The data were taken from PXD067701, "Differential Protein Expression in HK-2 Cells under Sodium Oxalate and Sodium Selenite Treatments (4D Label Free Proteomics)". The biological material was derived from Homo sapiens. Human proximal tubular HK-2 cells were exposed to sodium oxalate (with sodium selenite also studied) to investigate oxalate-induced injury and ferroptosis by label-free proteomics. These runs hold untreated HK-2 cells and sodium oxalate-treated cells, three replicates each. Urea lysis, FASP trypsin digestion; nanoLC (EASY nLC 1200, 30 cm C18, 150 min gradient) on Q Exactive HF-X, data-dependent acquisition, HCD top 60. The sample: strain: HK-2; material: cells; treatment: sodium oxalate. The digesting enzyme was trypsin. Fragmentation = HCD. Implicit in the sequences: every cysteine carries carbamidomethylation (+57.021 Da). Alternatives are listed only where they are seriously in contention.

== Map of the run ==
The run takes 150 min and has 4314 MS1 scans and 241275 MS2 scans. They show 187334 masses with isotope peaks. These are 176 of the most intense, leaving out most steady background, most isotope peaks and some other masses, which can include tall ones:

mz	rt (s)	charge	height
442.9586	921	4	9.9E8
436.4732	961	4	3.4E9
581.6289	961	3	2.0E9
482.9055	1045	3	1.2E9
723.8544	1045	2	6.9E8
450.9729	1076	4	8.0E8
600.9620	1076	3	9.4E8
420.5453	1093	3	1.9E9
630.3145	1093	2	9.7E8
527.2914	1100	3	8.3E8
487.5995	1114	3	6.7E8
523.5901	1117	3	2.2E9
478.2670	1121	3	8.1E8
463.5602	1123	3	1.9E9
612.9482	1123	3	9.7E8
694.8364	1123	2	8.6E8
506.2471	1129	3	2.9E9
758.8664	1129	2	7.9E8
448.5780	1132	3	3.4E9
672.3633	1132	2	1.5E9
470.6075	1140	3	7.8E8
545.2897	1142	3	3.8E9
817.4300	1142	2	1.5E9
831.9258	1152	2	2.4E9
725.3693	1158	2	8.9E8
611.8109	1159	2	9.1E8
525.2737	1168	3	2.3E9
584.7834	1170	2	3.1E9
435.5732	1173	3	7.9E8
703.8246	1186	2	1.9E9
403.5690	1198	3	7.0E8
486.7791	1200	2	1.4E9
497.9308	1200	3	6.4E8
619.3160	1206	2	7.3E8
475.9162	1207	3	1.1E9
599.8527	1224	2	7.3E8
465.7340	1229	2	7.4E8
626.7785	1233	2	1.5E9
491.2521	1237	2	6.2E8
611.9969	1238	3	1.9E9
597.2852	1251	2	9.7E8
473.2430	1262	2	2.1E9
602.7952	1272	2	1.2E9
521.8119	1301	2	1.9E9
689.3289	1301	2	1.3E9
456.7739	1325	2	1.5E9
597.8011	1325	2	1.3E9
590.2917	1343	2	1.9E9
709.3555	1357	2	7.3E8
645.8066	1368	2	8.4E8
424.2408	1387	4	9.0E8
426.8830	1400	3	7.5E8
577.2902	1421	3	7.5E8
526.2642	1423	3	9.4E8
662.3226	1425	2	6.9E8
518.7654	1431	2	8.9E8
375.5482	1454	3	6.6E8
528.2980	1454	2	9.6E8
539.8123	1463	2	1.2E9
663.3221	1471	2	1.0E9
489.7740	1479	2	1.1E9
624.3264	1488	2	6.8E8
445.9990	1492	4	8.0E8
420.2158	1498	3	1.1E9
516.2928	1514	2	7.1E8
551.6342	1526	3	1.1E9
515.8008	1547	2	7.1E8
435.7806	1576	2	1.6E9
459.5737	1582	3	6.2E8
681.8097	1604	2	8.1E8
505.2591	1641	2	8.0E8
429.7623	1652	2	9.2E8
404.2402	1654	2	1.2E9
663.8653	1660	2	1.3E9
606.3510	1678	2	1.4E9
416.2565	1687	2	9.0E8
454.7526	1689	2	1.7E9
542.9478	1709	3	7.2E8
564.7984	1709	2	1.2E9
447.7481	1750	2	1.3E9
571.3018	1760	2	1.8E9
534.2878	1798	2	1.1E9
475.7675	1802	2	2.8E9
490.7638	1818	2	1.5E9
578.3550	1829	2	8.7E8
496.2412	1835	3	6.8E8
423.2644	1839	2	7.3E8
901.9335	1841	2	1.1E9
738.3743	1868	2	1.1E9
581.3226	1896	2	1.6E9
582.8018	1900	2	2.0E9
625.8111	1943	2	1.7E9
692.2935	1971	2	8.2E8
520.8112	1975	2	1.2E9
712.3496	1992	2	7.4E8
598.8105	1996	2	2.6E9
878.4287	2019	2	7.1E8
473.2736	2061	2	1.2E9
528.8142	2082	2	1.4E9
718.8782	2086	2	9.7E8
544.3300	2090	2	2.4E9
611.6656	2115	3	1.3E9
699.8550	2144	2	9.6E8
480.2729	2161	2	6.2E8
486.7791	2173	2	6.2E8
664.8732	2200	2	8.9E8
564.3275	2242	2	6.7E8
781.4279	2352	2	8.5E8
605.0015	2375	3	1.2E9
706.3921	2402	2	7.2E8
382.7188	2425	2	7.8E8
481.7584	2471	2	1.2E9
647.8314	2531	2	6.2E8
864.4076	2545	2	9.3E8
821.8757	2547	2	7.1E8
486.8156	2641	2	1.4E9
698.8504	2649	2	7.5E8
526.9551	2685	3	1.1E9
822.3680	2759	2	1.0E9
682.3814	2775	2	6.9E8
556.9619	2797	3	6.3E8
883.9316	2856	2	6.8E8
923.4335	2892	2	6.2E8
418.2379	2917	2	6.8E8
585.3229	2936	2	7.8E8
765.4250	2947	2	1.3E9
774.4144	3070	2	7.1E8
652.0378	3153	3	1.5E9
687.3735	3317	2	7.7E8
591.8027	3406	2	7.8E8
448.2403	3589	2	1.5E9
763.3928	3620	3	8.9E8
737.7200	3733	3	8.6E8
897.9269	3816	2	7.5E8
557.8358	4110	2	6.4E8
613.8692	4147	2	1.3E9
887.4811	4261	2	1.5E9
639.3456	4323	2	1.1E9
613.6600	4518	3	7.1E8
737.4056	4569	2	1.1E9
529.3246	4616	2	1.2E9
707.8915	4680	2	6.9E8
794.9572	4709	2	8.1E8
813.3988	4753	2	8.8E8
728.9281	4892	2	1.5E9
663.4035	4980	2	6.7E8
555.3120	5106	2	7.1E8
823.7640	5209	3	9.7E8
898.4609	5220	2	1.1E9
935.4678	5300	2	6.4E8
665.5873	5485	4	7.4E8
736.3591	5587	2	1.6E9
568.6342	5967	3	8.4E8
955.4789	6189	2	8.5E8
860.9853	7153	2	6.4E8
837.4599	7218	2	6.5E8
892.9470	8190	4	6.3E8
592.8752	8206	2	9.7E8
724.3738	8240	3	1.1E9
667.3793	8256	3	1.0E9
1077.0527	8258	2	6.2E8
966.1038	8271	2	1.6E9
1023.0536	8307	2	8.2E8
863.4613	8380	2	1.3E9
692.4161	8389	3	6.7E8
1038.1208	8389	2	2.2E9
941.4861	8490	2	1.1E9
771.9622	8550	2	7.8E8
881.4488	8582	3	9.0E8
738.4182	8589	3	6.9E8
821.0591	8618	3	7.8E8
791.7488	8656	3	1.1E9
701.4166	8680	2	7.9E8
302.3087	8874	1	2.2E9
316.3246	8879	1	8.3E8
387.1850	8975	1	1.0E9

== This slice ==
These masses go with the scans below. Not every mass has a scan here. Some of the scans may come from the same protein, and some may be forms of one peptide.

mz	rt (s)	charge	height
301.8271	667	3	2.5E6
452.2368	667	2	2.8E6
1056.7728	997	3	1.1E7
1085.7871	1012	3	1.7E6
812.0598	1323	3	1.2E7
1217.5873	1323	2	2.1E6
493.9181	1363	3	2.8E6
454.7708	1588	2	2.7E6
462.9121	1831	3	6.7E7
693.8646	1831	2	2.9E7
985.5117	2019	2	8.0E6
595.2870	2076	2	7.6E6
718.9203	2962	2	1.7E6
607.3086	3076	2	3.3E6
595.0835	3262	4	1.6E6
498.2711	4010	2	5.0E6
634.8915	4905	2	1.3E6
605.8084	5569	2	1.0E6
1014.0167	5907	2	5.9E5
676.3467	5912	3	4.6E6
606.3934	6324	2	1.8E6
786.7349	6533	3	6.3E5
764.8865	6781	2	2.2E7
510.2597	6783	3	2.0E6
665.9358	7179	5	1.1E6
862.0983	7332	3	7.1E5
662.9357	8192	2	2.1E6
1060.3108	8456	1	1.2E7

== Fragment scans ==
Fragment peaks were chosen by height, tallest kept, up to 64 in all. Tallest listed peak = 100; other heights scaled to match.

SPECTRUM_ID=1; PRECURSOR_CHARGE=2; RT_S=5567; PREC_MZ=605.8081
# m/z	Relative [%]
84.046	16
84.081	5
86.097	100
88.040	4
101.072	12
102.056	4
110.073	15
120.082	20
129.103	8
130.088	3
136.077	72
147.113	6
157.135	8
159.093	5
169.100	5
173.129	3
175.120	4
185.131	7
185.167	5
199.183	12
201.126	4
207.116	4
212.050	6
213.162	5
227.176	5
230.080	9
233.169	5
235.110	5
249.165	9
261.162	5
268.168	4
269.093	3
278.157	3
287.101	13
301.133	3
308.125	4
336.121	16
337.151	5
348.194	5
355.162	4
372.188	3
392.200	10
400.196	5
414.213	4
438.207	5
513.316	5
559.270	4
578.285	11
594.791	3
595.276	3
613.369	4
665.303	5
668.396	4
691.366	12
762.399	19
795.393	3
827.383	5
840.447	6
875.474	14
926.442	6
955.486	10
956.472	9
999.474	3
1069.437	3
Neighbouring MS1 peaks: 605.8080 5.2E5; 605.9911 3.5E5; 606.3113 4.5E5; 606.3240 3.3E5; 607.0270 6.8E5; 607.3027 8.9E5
Best hit: DGYLALWNMK [confident]
Source protein: Protein ELYS (AHCTF1, Q8WYP5)
What each peak is: {"K-NH3 immonium": 84.081, "L/I immonium": 86.097, "a1": 88.040, "y1-H2O": 129.103, "y1-NH3": 130.088, "Y immonium": 136.077, "y1": 147.113, "internal LA-CO": 157.135, "W immonium": 159.093, "internal LA": 185.131, "y2": 278.157, "internal WN": 301.133, "a3": 308.125, "b3": 336.121, "internal YLA": 348.194, "y3": 392.200, "internal LWN": 414.213, "y4": 578.285, "y5": 691.366, "y6": 762.399, "y7": 875.474}

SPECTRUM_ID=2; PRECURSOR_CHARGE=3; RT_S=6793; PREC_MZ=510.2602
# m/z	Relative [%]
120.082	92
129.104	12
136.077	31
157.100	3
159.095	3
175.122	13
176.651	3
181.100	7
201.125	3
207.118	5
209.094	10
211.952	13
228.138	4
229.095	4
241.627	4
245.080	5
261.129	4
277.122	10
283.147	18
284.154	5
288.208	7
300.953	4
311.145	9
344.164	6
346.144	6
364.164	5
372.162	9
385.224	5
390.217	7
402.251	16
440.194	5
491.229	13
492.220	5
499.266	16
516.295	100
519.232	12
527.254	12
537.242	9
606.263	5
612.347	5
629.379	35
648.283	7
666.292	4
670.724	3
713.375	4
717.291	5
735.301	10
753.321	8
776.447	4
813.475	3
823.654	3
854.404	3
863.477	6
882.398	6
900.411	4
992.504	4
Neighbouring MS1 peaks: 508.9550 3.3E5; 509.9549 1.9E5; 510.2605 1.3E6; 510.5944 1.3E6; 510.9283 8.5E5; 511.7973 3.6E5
Best hit: EPYFESFINNLR [confident]
Source protein: Keratin, type II cytoskeletal 1 (KRT1, P04264) (or a close relative), a common contaminant
What each peak is: {"F immonium": 120.082, "Y immonium": 136.077, "y1": 175.122, "b2-H2O": 209.094, "internal IN": 228.138, "internal NN": 229.095, "internal PY": 261.129, "internal FE": 277.122, "internal YF-CO": 283.147, "y2": 288.208, "internal YF": 311.145, "b3-H2O": 372.162, "y3-NH3": 385.224, "y3": 402.251, "y4-NH3": 499.266, "y4": 516.295, "b4-H2O": 519.232, "b4": 537.242, "y5-NH3": 612.347, "y5": 629.379, "b5-H2O": 648.283, "b5": 666.292, "b6-H2O": 735.301, "b6": 753.321, "y6": 776.447, "y7": 863.477, "y8": 992.504}

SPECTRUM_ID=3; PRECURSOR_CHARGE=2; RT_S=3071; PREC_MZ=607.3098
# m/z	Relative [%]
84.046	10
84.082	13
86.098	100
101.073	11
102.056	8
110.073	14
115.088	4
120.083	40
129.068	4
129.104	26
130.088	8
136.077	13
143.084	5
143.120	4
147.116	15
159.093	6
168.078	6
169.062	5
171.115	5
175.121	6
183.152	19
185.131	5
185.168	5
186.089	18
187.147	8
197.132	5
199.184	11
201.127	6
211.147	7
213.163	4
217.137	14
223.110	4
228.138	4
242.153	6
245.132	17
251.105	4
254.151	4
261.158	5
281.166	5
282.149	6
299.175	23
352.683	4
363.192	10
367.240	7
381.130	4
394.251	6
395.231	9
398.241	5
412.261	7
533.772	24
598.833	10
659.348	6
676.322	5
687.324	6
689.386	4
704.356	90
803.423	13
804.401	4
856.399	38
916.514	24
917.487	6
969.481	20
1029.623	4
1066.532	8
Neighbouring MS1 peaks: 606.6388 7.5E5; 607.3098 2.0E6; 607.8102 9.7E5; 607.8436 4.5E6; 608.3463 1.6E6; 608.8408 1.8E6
Best hit: FPIGCYITDK [likely]
Source protein: Transmembrane 9 superfamily member 2 (TM9SF2, Q99805), if the peptide is right
What each peak is: {"K-NH3 immonium": 84.082, "L/I immonium": 86.098, "F immonium": 120.083, "y1-H2O": 129.104, "y1-NH3": 130.088, "Y immonium": 136.077, "y1": 147.116, "a2": 217.137, "b2": 245.132, "y3": 363.192, "internal GCY": 381.130, "y9^2": 533.772, "internal PIGCYI": 704.356, "y7": 856.399, "y8": 969.481, "y9": 1066.532}

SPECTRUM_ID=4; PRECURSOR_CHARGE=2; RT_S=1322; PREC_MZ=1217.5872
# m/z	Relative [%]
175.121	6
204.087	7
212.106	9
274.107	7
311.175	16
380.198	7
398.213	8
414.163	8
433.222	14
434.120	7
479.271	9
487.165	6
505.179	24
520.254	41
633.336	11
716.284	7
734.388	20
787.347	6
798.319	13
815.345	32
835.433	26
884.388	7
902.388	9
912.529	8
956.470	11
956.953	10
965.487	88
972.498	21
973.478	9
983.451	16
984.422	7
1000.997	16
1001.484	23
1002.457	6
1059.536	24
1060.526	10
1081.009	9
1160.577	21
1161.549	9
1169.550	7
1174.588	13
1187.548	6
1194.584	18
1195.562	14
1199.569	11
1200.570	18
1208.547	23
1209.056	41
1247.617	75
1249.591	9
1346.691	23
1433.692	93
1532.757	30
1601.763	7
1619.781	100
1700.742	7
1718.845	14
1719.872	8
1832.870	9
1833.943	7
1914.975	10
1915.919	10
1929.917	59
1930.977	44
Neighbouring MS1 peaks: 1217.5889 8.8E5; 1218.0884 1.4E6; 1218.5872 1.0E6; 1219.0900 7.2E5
Best hit: SGECAPNVSVSVSTSHTTISGGGSR [confident]
Source protein: Keratin, type II cytoskeletal 1 (KRT1, P04264) (or a close relative), a common contaminant
What each peak is: {"y1": 175.121, "internal PN": 212.106, "b3": 274.107, "internal PNV": 311.175, "y5": 433.222, "b5-H2O": 487.165, "b5": 505.179, "y6": 520.254, "y7": 633.336, "b7": 716.284, "y8": 734.388, "a8": 787.347, "b8-NH3": 798.319, "b8": 815.345, "y9": 835.433, "b9": 902.388, "y20-H2O^2": 956.470, "y20-NH3^2": 956.953, "y20^2": 965.487, "y10": 972.498, "b10-H2O": 983.451, "b10-NH3": 984.422, "y21^2": 1000.997, "b20^2": 1001.484, "y11": 1059.536, "y22^2": 1081.009, "y12": 1160.577, "b12-H2O": 1169.550, "b12": 1187.548, "p-H2O^2": 1208.547, "p-NH3^2": 1209.056, "y13": 1247.617, "y14": 1346.691, "y15": 1433.692, "y16": 1532.757, "y17-H2O": 1601.763, "y17": 1619.781, "b17": 1700.742, "y18": 1718.845}

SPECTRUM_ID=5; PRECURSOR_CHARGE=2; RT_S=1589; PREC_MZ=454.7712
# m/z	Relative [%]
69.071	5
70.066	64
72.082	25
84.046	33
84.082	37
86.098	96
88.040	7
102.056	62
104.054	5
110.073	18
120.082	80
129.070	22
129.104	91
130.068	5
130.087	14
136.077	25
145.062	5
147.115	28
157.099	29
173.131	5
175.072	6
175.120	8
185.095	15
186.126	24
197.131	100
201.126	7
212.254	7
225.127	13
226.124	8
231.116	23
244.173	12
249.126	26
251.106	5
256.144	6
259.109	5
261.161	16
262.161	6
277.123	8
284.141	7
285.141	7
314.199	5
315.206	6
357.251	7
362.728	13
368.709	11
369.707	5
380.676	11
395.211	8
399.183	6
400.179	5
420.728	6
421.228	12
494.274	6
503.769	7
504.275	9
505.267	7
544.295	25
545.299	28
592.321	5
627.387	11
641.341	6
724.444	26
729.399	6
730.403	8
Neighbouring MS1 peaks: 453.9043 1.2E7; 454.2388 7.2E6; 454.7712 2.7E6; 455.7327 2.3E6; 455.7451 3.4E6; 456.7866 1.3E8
Best hit: unidentified

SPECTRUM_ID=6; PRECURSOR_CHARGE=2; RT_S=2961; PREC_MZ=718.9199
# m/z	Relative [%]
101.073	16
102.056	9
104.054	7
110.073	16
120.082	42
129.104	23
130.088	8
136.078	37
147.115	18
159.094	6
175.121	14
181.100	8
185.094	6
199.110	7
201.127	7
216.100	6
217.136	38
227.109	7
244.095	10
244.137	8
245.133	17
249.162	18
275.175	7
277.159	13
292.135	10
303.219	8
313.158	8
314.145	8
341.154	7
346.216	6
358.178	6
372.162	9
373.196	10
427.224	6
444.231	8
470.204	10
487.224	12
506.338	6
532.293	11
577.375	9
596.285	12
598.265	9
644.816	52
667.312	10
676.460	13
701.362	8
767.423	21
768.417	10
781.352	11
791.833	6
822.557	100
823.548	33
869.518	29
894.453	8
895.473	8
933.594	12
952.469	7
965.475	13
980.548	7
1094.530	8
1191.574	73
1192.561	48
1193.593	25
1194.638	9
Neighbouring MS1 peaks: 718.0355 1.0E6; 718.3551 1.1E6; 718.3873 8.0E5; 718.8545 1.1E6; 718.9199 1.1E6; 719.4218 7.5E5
Best hit: SGVNEQPPVVLAVK [unlikely]
Source protein: Protein ELYS (AHCTF1, Q8WYP5), if the peptide is right
What each peak is: {"E immonium": 102.056, "y1-H2O": 129.104, "y1-NH3": 130.088, "y1": 147.115, "b4": 358.178, "b5": 487.224, "y8": 822.557, "y9-NH3": 933.594}

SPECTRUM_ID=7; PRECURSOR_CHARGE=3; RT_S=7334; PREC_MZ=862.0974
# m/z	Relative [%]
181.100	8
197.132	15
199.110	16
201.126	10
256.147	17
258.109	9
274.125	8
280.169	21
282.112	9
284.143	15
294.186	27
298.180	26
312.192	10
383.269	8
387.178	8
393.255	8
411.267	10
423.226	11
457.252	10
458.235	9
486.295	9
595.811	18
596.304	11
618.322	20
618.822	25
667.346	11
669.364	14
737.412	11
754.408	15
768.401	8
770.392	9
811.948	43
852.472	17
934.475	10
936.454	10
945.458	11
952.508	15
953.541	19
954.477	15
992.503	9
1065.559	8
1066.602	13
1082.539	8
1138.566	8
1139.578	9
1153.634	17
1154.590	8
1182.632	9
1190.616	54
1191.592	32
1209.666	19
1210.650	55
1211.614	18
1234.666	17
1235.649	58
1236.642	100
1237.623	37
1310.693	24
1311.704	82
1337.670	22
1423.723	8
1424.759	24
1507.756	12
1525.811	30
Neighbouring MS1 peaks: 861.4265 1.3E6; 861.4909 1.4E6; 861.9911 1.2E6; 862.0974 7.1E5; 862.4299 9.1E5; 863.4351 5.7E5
Best hit: EAGFCIQEAAGLFPTSHSVLYMR [probable]
Source protein: Tetratricopeptide repeat protein 7A (TTC7A, Q9ULT0)
What each peak is: {"b3": 258.109, "y10^2": 595.811, "y6": 768.401, "y17-NH3^2": 945.458, "y8": 992.503, "y10": 1190.616, "y11": 1337.670, "y13": 1507.756}

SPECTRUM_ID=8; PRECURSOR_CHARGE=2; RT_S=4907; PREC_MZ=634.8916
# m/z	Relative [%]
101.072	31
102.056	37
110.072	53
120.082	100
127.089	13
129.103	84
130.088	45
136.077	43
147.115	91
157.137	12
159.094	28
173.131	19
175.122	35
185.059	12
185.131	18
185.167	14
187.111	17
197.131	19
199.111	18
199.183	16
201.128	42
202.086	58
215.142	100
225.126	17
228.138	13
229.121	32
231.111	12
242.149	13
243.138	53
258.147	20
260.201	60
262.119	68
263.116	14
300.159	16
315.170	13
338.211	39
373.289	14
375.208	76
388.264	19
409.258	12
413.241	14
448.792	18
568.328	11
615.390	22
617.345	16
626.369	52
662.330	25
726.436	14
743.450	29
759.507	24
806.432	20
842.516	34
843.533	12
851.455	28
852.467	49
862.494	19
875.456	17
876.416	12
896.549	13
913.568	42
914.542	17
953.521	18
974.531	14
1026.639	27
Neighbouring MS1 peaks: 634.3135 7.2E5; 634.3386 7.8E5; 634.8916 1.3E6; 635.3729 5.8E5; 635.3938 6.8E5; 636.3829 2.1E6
Best hit: EILAVQNLLQK [confident]
Source protein: Uveal autoantigen with coiled-coil domains and ankyrin repeats (UACA, Q9BZF9)
What each peak is: {"Q immonium": 101.072, "a1": 102.056, "y1-H2O": 129.103, "y1-NH3": 130.088, "y1": 147.115, "a2": 215.142, "b2-H2O": 225.126, "b2": 243.138, "y2-NH3": 258.147, "b3-H2O": 338.211, "y3": 388.264, "y7-NH3^2": 413.241, "y5": 615.390, "p-NH3^2": 626.369, "y6-NH3": 726.436, "y6": 743.450, "y7": 842.516, "y8": 913.568, "y9": 1026.639}

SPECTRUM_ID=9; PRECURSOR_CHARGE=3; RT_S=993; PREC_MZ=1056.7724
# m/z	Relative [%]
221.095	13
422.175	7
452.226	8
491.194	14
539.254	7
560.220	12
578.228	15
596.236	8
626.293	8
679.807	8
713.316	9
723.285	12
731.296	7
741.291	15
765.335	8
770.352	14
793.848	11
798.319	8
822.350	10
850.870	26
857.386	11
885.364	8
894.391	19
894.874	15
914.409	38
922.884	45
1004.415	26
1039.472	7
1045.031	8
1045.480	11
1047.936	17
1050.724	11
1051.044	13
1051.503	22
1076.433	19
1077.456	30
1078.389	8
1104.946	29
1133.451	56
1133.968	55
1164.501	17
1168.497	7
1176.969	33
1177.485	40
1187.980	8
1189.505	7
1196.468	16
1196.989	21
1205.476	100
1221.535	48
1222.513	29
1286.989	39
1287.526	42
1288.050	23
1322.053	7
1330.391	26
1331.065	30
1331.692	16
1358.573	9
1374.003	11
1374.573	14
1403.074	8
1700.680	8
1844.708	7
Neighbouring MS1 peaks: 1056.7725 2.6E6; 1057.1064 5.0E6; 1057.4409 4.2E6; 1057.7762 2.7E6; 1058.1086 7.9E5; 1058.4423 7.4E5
Best hit: YGSGGSSYGSGGGSYGSGGGGGGHGSYGSGSSSGGYR [confident]
Source protein: Keratin, type II cytoskeletal 1 (KRT1, P04264) (or a close relative), a common contaminant
What each peak is: {"b2": 221.095, "b5": 422.175, "y4": 452.226, "b6-H2O": 491.194, "y5": 539.254, "b7-H2O": 578.228, "b7": 596.236, "y6": 626.293, "y14^2": 679.807, "y7": 713.316, "b8-H2O": 741.291, "y17^2": 765.335, "y8": 770.352, "y18^2": 793.848, "b9-H2O": 798.319, "y19^2": 822.350, "y20^2": 850.870, "y9": 857.386, "y21-H2O^2": 885.364, "y21^2": 894.391, "y10": 914.409, "y22^2": 922.884, "y23^2": 1004.415, "y24^2": 1047.936, "y25^2": 1076.433, "y11": 1077.456, "y26^2": 1104.946, "y27^2": 1133.451, "y12": 1164.501, "y28^2": 1176.969, "y29-H2O^2": 1196.468, "y29-NH3^2": 1196.989, "y29^2": 1205.476, "y13": 1221.535, "y31-NH3^2": 1322.053, "y14": 1358.573, "y20": 1700.680}

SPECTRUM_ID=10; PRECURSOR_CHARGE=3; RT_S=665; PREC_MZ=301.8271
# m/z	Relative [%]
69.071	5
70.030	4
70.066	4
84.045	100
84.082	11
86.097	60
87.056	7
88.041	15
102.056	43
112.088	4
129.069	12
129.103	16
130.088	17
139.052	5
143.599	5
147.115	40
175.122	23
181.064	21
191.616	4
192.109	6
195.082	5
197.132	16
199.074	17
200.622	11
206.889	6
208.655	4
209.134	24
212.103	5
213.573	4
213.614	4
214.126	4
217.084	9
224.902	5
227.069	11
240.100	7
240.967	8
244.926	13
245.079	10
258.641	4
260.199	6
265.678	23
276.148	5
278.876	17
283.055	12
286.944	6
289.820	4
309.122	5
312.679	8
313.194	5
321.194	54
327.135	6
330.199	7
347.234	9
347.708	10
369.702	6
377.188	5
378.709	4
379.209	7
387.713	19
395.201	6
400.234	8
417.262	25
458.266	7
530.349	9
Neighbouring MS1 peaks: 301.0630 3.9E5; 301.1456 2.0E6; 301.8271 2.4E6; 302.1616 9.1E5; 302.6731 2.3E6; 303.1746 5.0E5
Best hit: EDEINKR [probable]
Source protein: Keratin, type II cytoskeletal 1 (KRT1, P04264) (or a close relative), a common contaminant
What each peak is: {"E-H2O immonium": 84.045, "K-NH3 immonium": 84.082, "L/I immonium": 86.097, "N immonium": 87.056, "D immonium": 88.041, "a1": 102.056, "R-NH3 immonium": 112.088, "y2-NH3^2": 143.599, "y1": 175.122, "y3-NH3^2": 200.622, "y3^2": 209.134, "a2": 217.084, "b2-H2O": 227.069, "b2": 245.079, "y4^2": 265.678, "y5-H2O^2": 321.194, "y5^2": 330.199, "y6-H2O^2": 378.709, "y6^2": 387.713, "y3-NH3": 400.234, "y3": 417.262, "y4": 530.349}

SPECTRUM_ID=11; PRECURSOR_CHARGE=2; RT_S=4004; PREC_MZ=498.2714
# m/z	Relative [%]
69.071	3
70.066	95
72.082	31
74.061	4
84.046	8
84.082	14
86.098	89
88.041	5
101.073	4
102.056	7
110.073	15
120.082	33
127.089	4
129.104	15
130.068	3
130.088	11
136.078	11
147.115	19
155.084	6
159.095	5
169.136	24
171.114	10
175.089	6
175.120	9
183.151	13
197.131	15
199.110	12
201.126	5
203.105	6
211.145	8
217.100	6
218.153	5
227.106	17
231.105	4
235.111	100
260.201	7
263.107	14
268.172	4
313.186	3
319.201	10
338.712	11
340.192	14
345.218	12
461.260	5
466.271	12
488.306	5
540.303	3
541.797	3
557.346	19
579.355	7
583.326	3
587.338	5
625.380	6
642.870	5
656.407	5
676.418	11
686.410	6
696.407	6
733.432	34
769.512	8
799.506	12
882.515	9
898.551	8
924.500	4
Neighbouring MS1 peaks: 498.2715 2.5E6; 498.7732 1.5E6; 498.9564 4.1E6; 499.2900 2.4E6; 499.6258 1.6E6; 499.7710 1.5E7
Best hit: DFGPLFTAK [confident]
Source protein: Plasma alpha-L-fucosidase (FUCA2, Q9BTY2)
What each peak is: {"P immonium": 70.066, "T immonium": 74.061, "K-NH3 immonium": 84.082, "L/I immonium": 86.098, "a1": 88.041, "F immonium": 120.082, "internal GP-CO": 127.089, "y1-H2O": 129.104, "y1-NH3": 130.088, "y1": 147.115, "internal GP": 155.084, "internal PL-CO": 183.151, "y2-NH3": 201.126, "internal PL": 211.145, "y2": 218.153, "a2": 235.111, "b2": 263.107, "y3": 319.201, "y6^2": 338.712, "y4": 466.271, "y5": 579.355, "y6": 676.418, "y7": 733.432}

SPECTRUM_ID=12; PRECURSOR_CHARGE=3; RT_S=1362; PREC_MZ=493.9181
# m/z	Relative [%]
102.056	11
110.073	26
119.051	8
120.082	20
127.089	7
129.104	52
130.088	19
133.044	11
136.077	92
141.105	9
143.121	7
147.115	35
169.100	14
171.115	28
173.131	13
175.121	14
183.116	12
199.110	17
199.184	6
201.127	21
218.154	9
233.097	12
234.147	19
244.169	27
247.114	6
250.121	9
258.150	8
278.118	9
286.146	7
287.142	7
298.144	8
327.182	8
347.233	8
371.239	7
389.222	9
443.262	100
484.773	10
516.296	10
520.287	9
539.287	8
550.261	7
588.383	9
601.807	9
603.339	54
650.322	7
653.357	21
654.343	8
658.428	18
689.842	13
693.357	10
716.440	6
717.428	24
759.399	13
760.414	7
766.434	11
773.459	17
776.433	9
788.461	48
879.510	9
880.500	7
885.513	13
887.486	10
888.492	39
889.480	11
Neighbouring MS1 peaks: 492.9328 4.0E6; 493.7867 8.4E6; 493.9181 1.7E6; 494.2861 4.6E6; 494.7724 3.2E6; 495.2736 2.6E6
Best hit: YNYCLIHNVQR [likely]
Source protein: Peptidyl-prolyl cis-trans isomerase-like 4 (PPIL4, Q8WUA2), if the peptide is right
What each peak is: {"H immonium": 110.073, "C(cam) immonium": 133.044, "Y immonium": 136.077, "y1": 175.121, "a2": 250.121, "b2": 278.118, "y5^2": 327.182, "y4": 516.296, "y8^2": 520.287, "y9^2": 601.807, "y10-NH3^2": 650.322, "y5": 653.357, "y6": 766.434, "y7": 879.510}

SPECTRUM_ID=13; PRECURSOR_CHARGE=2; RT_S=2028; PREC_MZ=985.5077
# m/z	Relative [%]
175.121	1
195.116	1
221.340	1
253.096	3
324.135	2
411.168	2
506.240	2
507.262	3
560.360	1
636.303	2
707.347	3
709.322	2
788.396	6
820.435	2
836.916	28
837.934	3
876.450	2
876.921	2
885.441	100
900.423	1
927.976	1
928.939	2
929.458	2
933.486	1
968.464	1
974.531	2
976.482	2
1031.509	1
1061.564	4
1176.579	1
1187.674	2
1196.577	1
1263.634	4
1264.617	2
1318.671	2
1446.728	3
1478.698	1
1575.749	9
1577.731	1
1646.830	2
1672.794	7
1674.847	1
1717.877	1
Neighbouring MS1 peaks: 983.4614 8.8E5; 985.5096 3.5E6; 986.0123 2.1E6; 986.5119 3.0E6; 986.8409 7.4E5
Best hit: DHASIQMNVAEVDKVTGR [probable]; or LSPPPSQSDQLLAESSSAR [unlikely]
Source protein: Small ribosomal subunit protein eS21 (RPS21, P63220)
What each peak is, assuming the first: {"y1": 175.121, "b2": 253.096, "b3": 324.135, "b4": 411.168, "b5-H2O": 506.240, "y5": 560.360, "y17^2": 927.976, "y9": 974.531, "p-H2O^2": 976.482, "y12": 1318.671, "y13": 1446.728, "y15": 1646.830, "y16": 1717.877}

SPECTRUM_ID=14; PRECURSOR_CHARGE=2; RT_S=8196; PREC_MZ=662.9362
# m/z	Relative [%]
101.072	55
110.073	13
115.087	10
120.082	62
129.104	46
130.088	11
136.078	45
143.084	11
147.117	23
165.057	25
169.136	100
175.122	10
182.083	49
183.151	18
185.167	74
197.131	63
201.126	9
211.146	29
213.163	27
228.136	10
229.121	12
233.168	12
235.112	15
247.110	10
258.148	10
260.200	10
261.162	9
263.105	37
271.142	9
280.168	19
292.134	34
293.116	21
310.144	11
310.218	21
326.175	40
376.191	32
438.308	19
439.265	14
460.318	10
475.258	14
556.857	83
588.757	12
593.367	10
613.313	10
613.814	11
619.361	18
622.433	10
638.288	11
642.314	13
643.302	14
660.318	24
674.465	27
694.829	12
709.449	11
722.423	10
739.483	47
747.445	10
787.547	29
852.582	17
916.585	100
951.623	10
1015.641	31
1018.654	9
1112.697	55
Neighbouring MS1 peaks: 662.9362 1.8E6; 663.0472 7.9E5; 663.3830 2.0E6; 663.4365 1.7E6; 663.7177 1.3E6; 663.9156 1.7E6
Best hit: IVPVEITISLLK [probable]
Source protein: UMP-CMP kinase (CMPK1, P30085)
What each peak is: {"y1-H2O": 129.104, "y1-NH3": 130.088, "y1": 147.117, "a2": 185.167, "b2": 213.163, "y2": 260.200, "b3": 310.218, "internal PVE": 326.175, "y4": 460.318, "y10^2": 556.857, "y6": 674.465, "y7": 787.547, "y8": 916.585, "y9": 1015.641, "y10": 1112.697}

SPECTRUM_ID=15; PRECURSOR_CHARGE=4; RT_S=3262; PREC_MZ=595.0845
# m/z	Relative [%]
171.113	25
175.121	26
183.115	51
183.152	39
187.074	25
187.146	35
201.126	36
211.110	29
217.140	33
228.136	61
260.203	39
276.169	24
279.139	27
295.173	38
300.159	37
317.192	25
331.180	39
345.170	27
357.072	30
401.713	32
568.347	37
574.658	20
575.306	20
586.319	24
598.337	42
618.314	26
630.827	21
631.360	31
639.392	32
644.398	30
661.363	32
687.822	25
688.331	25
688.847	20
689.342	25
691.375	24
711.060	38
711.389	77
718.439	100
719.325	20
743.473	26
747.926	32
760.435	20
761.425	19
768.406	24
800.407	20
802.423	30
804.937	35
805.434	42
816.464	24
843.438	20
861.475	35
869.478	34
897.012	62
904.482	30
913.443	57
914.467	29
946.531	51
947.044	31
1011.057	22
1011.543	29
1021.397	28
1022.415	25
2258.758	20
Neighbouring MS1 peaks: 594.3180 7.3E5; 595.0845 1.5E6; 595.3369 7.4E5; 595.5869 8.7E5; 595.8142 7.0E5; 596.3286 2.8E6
Best hit: LNQEVALNLKEDHEVEVGVLK as its M+1 isotope [confident]
Source protein: Protein ELYS (AHCTF1, Q8WYP5)
What each peak is: {"b2-NH3": 211.110, "b2": 228.136, "y2": 260.203, "internal EVA": 300.159, "y15^3": 574.658, "y16^3": 598.337, "y11-H2O^2": 618.314, "y17^3": 631.360, "y6": 644.398, "y12^2": 691.375, "y7": 743.473, "y13^2": 747.926, "y14^2": 804.937, "y14^2 iso1": 805.434, "y15^2": 861.475, "y16^2": 897.012, "y17^2": 946.531, "y18^2": 1011.057}

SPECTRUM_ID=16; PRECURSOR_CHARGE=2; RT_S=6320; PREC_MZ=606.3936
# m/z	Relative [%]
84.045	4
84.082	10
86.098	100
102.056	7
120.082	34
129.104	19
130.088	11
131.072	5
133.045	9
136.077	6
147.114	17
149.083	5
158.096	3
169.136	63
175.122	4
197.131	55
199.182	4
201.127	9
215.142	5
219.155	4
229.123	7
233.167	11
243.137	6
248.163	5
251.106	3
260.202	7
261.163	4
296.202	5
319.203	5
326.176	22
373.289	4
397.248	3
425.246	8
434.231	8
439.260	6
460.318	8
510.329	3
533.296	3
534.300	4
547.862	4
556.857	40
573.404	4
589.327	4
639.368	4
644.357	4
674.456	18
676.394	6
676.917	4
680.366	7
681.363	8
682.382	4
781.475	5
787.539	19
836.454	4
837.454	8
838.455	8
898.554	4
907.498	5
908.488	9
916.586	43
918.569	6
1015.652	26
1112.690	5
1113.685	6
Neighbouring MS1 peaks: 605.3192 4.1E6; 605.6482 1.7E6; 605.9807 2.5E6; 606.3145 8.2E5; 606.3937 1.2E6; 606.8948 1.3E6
Against scan 14, this peptide measures about 113.09 Da lighter. The peaks in common include that scan's y2, y4, y6, y7, y8, y9, y10 and y10^2. Moved by the same mass: that scan's b3 to 197.131 (b2 here).
Best hit: VPVEITISLLK [confident]
Source protein: UMP-CMP kinase (CMPK1, P30085)
What each peak is: {"E-H2O immonium": 84.045, "K-NH3 immonium": 84.082, "L/I immonium": 86.098, "E immonium": 102.056, "y1-H2O": 129.104, "y1-NH3": 130.088, "y1": 147.114, "a2": 169.136, "b2": 197.131, "internal IS": 201.127, "internal IT": 215.142, "internal VE": 229.123, "internal EI": 243.137, "y2": 260.202, "b3": 296.202, "internal PVE": 326.176, "y3": 373.289, "a4": 397.248, "b4": 425.246, "internal PVEI": 439.260, "y4": 460.318, "y10-H2O^2": 547.862, "y10^2": 556.857, "y5": 573.404, "b6": 639.368, "y6": 674.456, "y7": 787.539, "y8": 916.586, "y9": 1015.652, "y10": 1112.690, "y10 iso1": 1113.685}

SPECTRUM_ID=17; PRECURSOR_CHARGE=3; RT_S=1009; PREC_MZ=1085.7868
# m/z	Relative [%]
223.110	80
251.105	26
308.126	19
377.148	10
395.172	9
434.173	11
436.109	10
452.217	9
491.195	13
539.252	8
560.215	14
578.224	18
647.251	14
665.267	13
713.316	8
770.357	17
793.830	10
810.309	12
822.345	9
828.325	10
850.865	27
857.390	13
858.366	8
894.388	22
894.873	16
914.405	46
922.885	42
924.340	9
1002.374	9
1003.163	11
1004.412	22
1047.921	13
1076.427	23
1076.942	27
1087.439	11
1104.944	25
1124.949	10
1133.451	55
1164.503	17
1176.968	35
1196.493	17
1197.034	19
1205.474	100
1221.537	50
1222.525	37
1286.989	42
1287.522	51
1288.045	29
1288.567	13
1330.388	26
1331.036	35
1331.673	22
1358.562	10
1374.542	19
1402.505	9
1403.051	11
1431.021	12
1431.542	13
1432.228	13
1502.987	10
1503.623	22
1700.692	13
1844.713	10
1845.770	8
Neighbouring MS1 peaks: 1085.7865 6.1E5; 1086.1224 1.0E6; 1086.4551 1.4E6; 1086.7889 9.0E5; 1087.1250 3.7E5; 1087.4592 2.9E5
Compared with scan 9, the neutral mass is about 87.04 Da heavier. Shared peaks include scan 9's y22^2, y23^2, y24^2, y25^2, y26^2, y27^2, y28^2 and y29^2.
Best hit: SYGSGGSSYGSGGGSYGSGGGGGGHGSYGSGSSSGGYR [confident]
Source protein: Keratin, type II cytoskeletal 1 (KRT1, P04264) (or a close relative), a common contaminant
What each peak is: {"a2": 223.110, "b2": 251.105, "b3": 308.126, "b4-H2O": 377.148, "b5-H2O": 434.173, "y4": 452.217, "b6-H2O": 491.195, "y5": 539.252, "b7-H2O": 578.224, "y7": 713.316, "y8": 770.357, "y18^2": 793.830, "y19^2": 822.345, "b9-H2O": 828.325, "y20^2": 850.865, "y9": 857.390, "y10": 914.405, "y22^2": 922.885, "y23^2": 1004.412, "y24^2": 1047.921, "y25^2": 1076.427, "y26^2": 1104.944, "y27-NH3^2": 1124.949, "y27^2": 1133.451, "y12": 1164.503, "y28^2": 1176.968, "y29-H2O^2": 1196.493, "y29^2": 1205.474, "y13": 1221.537, "y14": 1358.562, "b35^2": 1431.021, "y20": 1700.692}

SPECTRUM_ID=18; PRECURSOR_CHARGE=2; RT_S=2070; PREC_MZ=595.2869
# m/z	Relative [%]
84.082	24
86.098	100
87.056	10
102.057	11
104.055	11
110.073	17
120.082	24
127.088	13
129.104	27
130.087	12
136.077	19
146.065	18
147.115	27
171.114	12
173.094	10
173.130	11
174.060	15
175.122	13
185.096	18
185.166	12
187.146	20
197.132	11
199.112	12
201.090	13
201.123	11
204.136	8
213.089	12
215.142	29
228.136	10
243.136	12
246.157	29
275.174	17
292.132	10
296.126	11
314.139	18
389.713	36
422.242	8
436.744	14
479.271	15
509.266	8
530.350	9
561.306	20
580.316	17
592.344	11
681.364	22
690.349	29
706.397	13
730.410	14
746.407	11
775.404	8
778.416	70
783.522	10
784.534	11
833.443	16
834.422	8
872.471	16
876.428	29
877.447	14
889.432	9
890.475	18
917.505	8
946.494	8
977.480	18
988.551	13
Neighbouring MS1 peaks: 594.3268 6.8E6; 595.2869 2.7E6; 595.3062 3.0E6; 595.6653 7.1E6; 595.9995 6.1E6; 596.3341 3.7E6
Best hit: DPTWESLDAR [confident]
Source protein: Plasma alpha-L-fucosidase (FUCA2, Q9BTY2)
What each peak is: {"L/I immonium": 86.098, "E immonium": 102.057, "y1": 175.122, "a2": 185.096, "b2": 213.089, "y2": 246.157, "b3-H2O": 296.126, "b3": 314.139, "y5": 561.306, "y6": 690.349, "y7": 876.428, "y8": 977.480}

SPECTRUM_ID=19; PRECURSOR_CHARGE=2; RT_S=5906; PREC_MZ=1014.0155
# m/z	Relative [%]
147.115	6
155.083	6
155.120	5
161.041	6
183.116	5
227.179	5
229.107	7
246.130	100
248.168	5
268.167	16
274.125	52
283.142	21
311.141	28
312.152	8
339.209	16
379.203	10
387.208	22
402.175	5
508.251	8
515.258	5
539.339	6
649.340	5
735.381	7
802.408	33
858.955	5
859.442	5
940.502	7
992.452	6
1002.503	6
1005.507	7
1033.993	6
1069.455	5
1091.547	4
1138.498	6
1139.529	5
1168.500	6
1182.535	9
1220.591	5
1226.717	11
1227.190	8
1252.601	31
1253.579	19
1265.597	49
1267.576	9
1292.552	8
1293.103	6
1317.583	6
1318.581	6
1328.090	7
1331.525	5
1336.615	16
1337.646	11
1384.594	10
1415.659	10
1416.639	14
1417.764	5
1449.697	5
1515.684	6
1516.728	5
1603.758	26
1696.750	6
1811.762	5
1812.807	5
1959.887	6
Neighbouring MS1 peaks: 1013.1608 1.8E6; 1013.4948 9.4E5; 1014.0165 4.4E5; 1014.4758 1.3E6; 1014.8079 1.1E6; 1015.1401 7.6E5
Best hit: FYLPGLAPVNFCDEEKK [probable]
Source protein: Transmembrane 9 superfamily member 2 (TM9SF2, Q99805)
What each peak is: {"y1": 147.115, "internal LPG": 268.167, "a2": 283.142, "b2": 311.141, "y14^2": 802.408, "p-NH3^2": 1005.507, "y8": 1069.455, "y10": 1265.597, "y11": 1336.615, "y12": 1449.697, "y14": 1603.758}

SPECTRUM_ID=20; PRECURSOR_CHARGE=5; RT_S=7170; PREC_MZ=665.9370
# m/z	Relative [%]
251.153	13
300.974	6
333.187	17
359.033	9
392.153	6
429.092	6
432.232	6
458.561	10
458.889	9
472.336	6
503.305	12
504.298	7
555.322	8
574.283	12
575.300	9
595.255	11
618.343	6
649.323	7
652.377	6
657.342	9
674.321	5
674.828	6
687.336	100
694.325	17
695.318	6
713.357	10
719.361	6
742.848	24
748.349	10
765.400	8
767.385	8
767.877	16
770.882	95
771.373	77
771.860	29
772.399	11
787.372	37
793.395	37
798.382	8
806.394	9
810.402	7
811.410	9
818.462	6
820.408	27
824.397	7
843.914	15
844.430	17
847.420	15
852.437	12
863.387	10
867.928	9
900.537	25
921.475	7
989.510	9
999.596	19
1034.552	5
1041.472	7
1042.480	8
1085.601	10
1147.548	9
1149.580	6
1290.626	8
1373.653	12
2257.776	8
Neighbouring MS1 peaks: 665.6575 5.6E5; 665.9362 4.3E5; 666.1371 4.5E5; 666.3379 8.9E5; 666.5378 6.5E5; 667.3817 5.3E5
Best hit: HLNDDVVKIDFEDVIAEPEGTHSFDGIWK [confident]
Source protein: Caveolin-1 (CAV1, Q03135)
What each peak is: {"b2": 251.153, "y2": 333.187, "y12^3": 458.561, "y4": 503.305, "y10^2": 574.283, "b10^2": 575.300, "b5": 595.255, "y12^2": 687.336, "b6": 694.325, "b12^2": 713.357, "y13-H2O^2": 742.848, "y6": 765.400, "b13^2": 770.882, "y14^2": 787.372, "b7": 793.395, "b14-H2O^2": 811.410, "b14^2": 820.408, "y15^2": 843.914, "y7": 852.437, "b15-H2O^2": 867.928, "b8": 921.475, "y8": 989.510, "b9": 1034.552, "y10": 1147.548, "b10": 1149.580, "y12": 1373.653}

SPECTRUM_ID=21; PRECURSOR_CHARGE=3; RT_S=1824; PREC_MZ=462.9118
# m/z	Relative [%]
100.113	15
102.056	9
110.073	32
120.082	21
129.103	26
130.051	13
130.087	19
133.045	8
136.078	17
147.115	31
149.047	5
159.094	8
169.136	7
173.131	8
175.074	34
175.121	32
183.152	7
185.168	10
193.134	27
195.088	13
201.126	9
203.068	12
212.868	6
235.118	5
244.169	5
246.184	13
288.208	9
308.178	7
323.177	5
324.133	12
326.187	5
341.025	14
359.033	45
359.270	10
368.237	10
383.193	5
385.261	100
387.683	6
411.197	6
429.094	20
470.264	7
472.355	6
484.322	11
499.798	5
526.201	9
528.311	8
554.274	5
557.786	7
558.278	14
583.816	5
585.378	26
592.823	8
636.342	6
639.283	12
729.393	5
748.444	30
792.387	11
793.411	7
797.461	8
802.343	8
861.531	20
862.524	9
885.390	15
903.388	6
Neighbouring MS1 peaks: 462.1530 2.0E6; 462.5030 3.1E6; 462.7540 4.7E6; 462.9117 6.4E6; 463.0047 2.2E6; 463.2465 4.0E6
Best hit: DSEGHLYTVPIR [confident]
Source protein: Caveolin-1 (CAV1, Q03135)
What each peak is: {"E immonium": 102.056, "H immonium": 110.073, "Y immonium": 136.078, "internal TV-CO": 173.131, "a2": 175.074, "y1": 175.121, "y3^2": 193.134, "internal GH": 195.088, "internal TV": 201.126, "b2": 203.068, "y2": 288.208, "internal GHL": 308.178, "internal EGH": 324.133, "y3-NH3": 368.237, "y3": 385.261, "y4": 484.322, "y8^2": 499.798, "b5": 526.201, "y9^2": 528.311, "y10-H2O^2": 583.816, "y5": 585.378, "y10^2": 592.823, "y11^2": 636.342, "b6": 639.283, "y6": 748.444, "b7": 802.343, "y7": 861.531, "b8-H2O": 885.390, "b8": 903.388}

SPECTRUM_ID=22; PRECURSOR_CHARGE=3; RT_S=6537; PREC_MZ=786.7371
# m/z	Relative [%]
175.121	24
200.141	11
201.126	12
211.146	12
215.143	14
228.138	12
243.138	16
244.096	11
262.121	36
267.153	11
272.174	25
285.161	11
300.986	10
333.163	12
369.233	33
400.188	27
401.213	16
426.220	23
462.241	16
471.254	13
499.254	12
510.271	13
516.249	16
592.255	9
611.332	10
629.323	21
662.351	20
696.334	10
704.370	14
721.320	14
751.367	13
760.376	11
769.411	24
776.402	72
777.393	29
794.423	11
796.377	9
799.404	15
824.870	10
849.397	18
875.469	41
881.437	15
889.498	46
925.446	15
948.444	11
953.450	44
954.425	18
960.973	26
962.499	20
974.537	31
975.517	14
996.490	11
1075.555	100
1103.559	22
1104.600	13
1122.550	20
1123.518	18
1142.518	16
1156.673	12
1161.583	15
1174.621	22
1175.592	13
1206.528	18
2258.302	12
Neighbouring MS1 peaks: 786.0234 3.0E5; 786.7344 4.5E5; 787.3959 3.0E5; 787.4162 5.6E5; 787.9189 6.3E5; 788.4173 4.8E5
Best hit: NGLACLACGPQLEVVNSITGER [probable]
Source protein: Protein ELYS (AHCTF1, Q8WYP5)
What each peak is: {"y1": 175.121, "b3-H2O": 267.153, "b3": 285.161, "y4": 462.241, "b6": 629.323, "y6": 662.351, "y7": 776.402, "y8": 875.469, "y9": 974.537, "y10": 1103.559, "y21^2": 1122.550, "b11": 1142.518}

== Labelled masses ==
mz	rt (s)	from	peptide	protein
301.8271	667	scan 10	EDEINKR	KRT1 (or a close relative), a contaminant
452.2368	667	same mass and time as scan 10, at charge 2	EDEINKR	KRT1 (or a close relative), a contaminant
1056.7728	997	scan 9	YGSGGSSYGSGGGSYGSGGGGGGHGSYGSGSSSGGYR	KRT1 (or a close relative), a contaminant
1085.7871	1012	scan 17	SYGSGGSSYGSGGGSYGSGGGGGGHGSYGSGSSSGGYR	KRT1 (or a close relative), a contaminant
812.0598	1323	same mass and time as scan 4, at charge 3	SGECAPNVSVSVSTSHTTISGGGSR	KRT1 (or a close relative), a contaminant
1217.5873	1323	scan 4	SGECAPNVSVSVSTSHTTISGGGSR	KRT1 (or a close relative), a contaminant
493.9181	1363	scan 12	YNYCLIHNVQR (uncertain)	PPIL4, if the peptide is right
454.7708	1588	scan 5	unknown	-
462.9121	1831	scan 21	DSEGHLYTVPIR	CAV1
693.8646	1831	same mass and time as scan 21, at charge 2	DSEGHLYTVPIR	CAV1
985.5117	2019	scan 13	DHASIQMNVAEVDKVTGR	RPS21
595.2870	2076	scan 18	DPTWESLDAR	FUCA2
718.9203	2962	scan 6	SGVNEQPPVVLAVK (only a guess)	AHCTF1, if the peptide is right
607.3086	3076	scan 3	FPIGCYITDK (uncertain)	TM9SF2, if the peptide is right
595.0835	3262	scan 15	LNQEVALNLKEDHEVEVGVLK as its M+1 isotope	AHCTF1
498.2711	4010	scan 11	DFGPLFTAK	FUCA2
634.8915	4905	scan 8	EILAVQNLLQK	UACA
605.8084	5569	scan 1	DGYLALWNMK	AHCTF1
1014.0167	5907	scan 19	FYLPGLAPVNFCDEEKK	TM9SF2
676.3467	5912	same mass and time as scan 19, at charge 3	FYLPGLAPVNFCDEEKK	TM9SF2
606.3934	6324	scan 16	VPVEITISLLK	CMPK1
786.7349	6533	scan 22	NGLACLACGPQLEVVNSITGER	AHCTF1
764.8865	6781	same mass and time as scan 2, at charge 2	EPYFESFINNLR	KRT1 (or a close relative), a contaminant
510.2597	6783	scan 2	EPYFESFINNLR	KRT1 (or a close relative), a contaminant
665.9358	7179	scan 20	HLNDDVVKIDFEDVIAEPEGTHSFDGIWK	CAV1
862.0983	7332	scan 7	EAGFCIQEAAGLFPTSHSVLYMR	TTC7A
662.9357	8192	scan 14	IVPVEITISLLK	CMPK1
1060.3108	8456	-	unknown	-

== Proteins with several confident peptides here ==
- Scans 1, 15 and 22: 3 peptides of Protein ELYS (AHCTF1, Q8WYP5). These scans cover residues 43-64, 241-250 and 1478-1498 of its 2266 residues. Scan 6 may belong here too.
- Scans 2, 4, 9, 10 and 17: 5 peptides of Keratin, type II cytoskeletal 1 (KRT1, P04264), a common contaminant. These scans cover residues 228-239, 271-277, 494-518 and 551-588 of its 644 residues. 1 of the peptides could also come from a close relative.
- Scans 11 and 18: 2 peptides of Plasma alpha-L-fucosidase (FUCA2, Q9BTY2). These scans cover residues 35-44 and 102-110 of its 467 residues.
- Scans 14 and 16: 2 peptides of UMP-CMP kinase (CMPK1, P30085). These scans cover residues 62-73 of its 196 residues.
- Scans 20 and 21: 2 peptides of Caveolin-1 (CAV1, Q03135). These scans cover residues 8-19 and 58-86 of its 178 residues.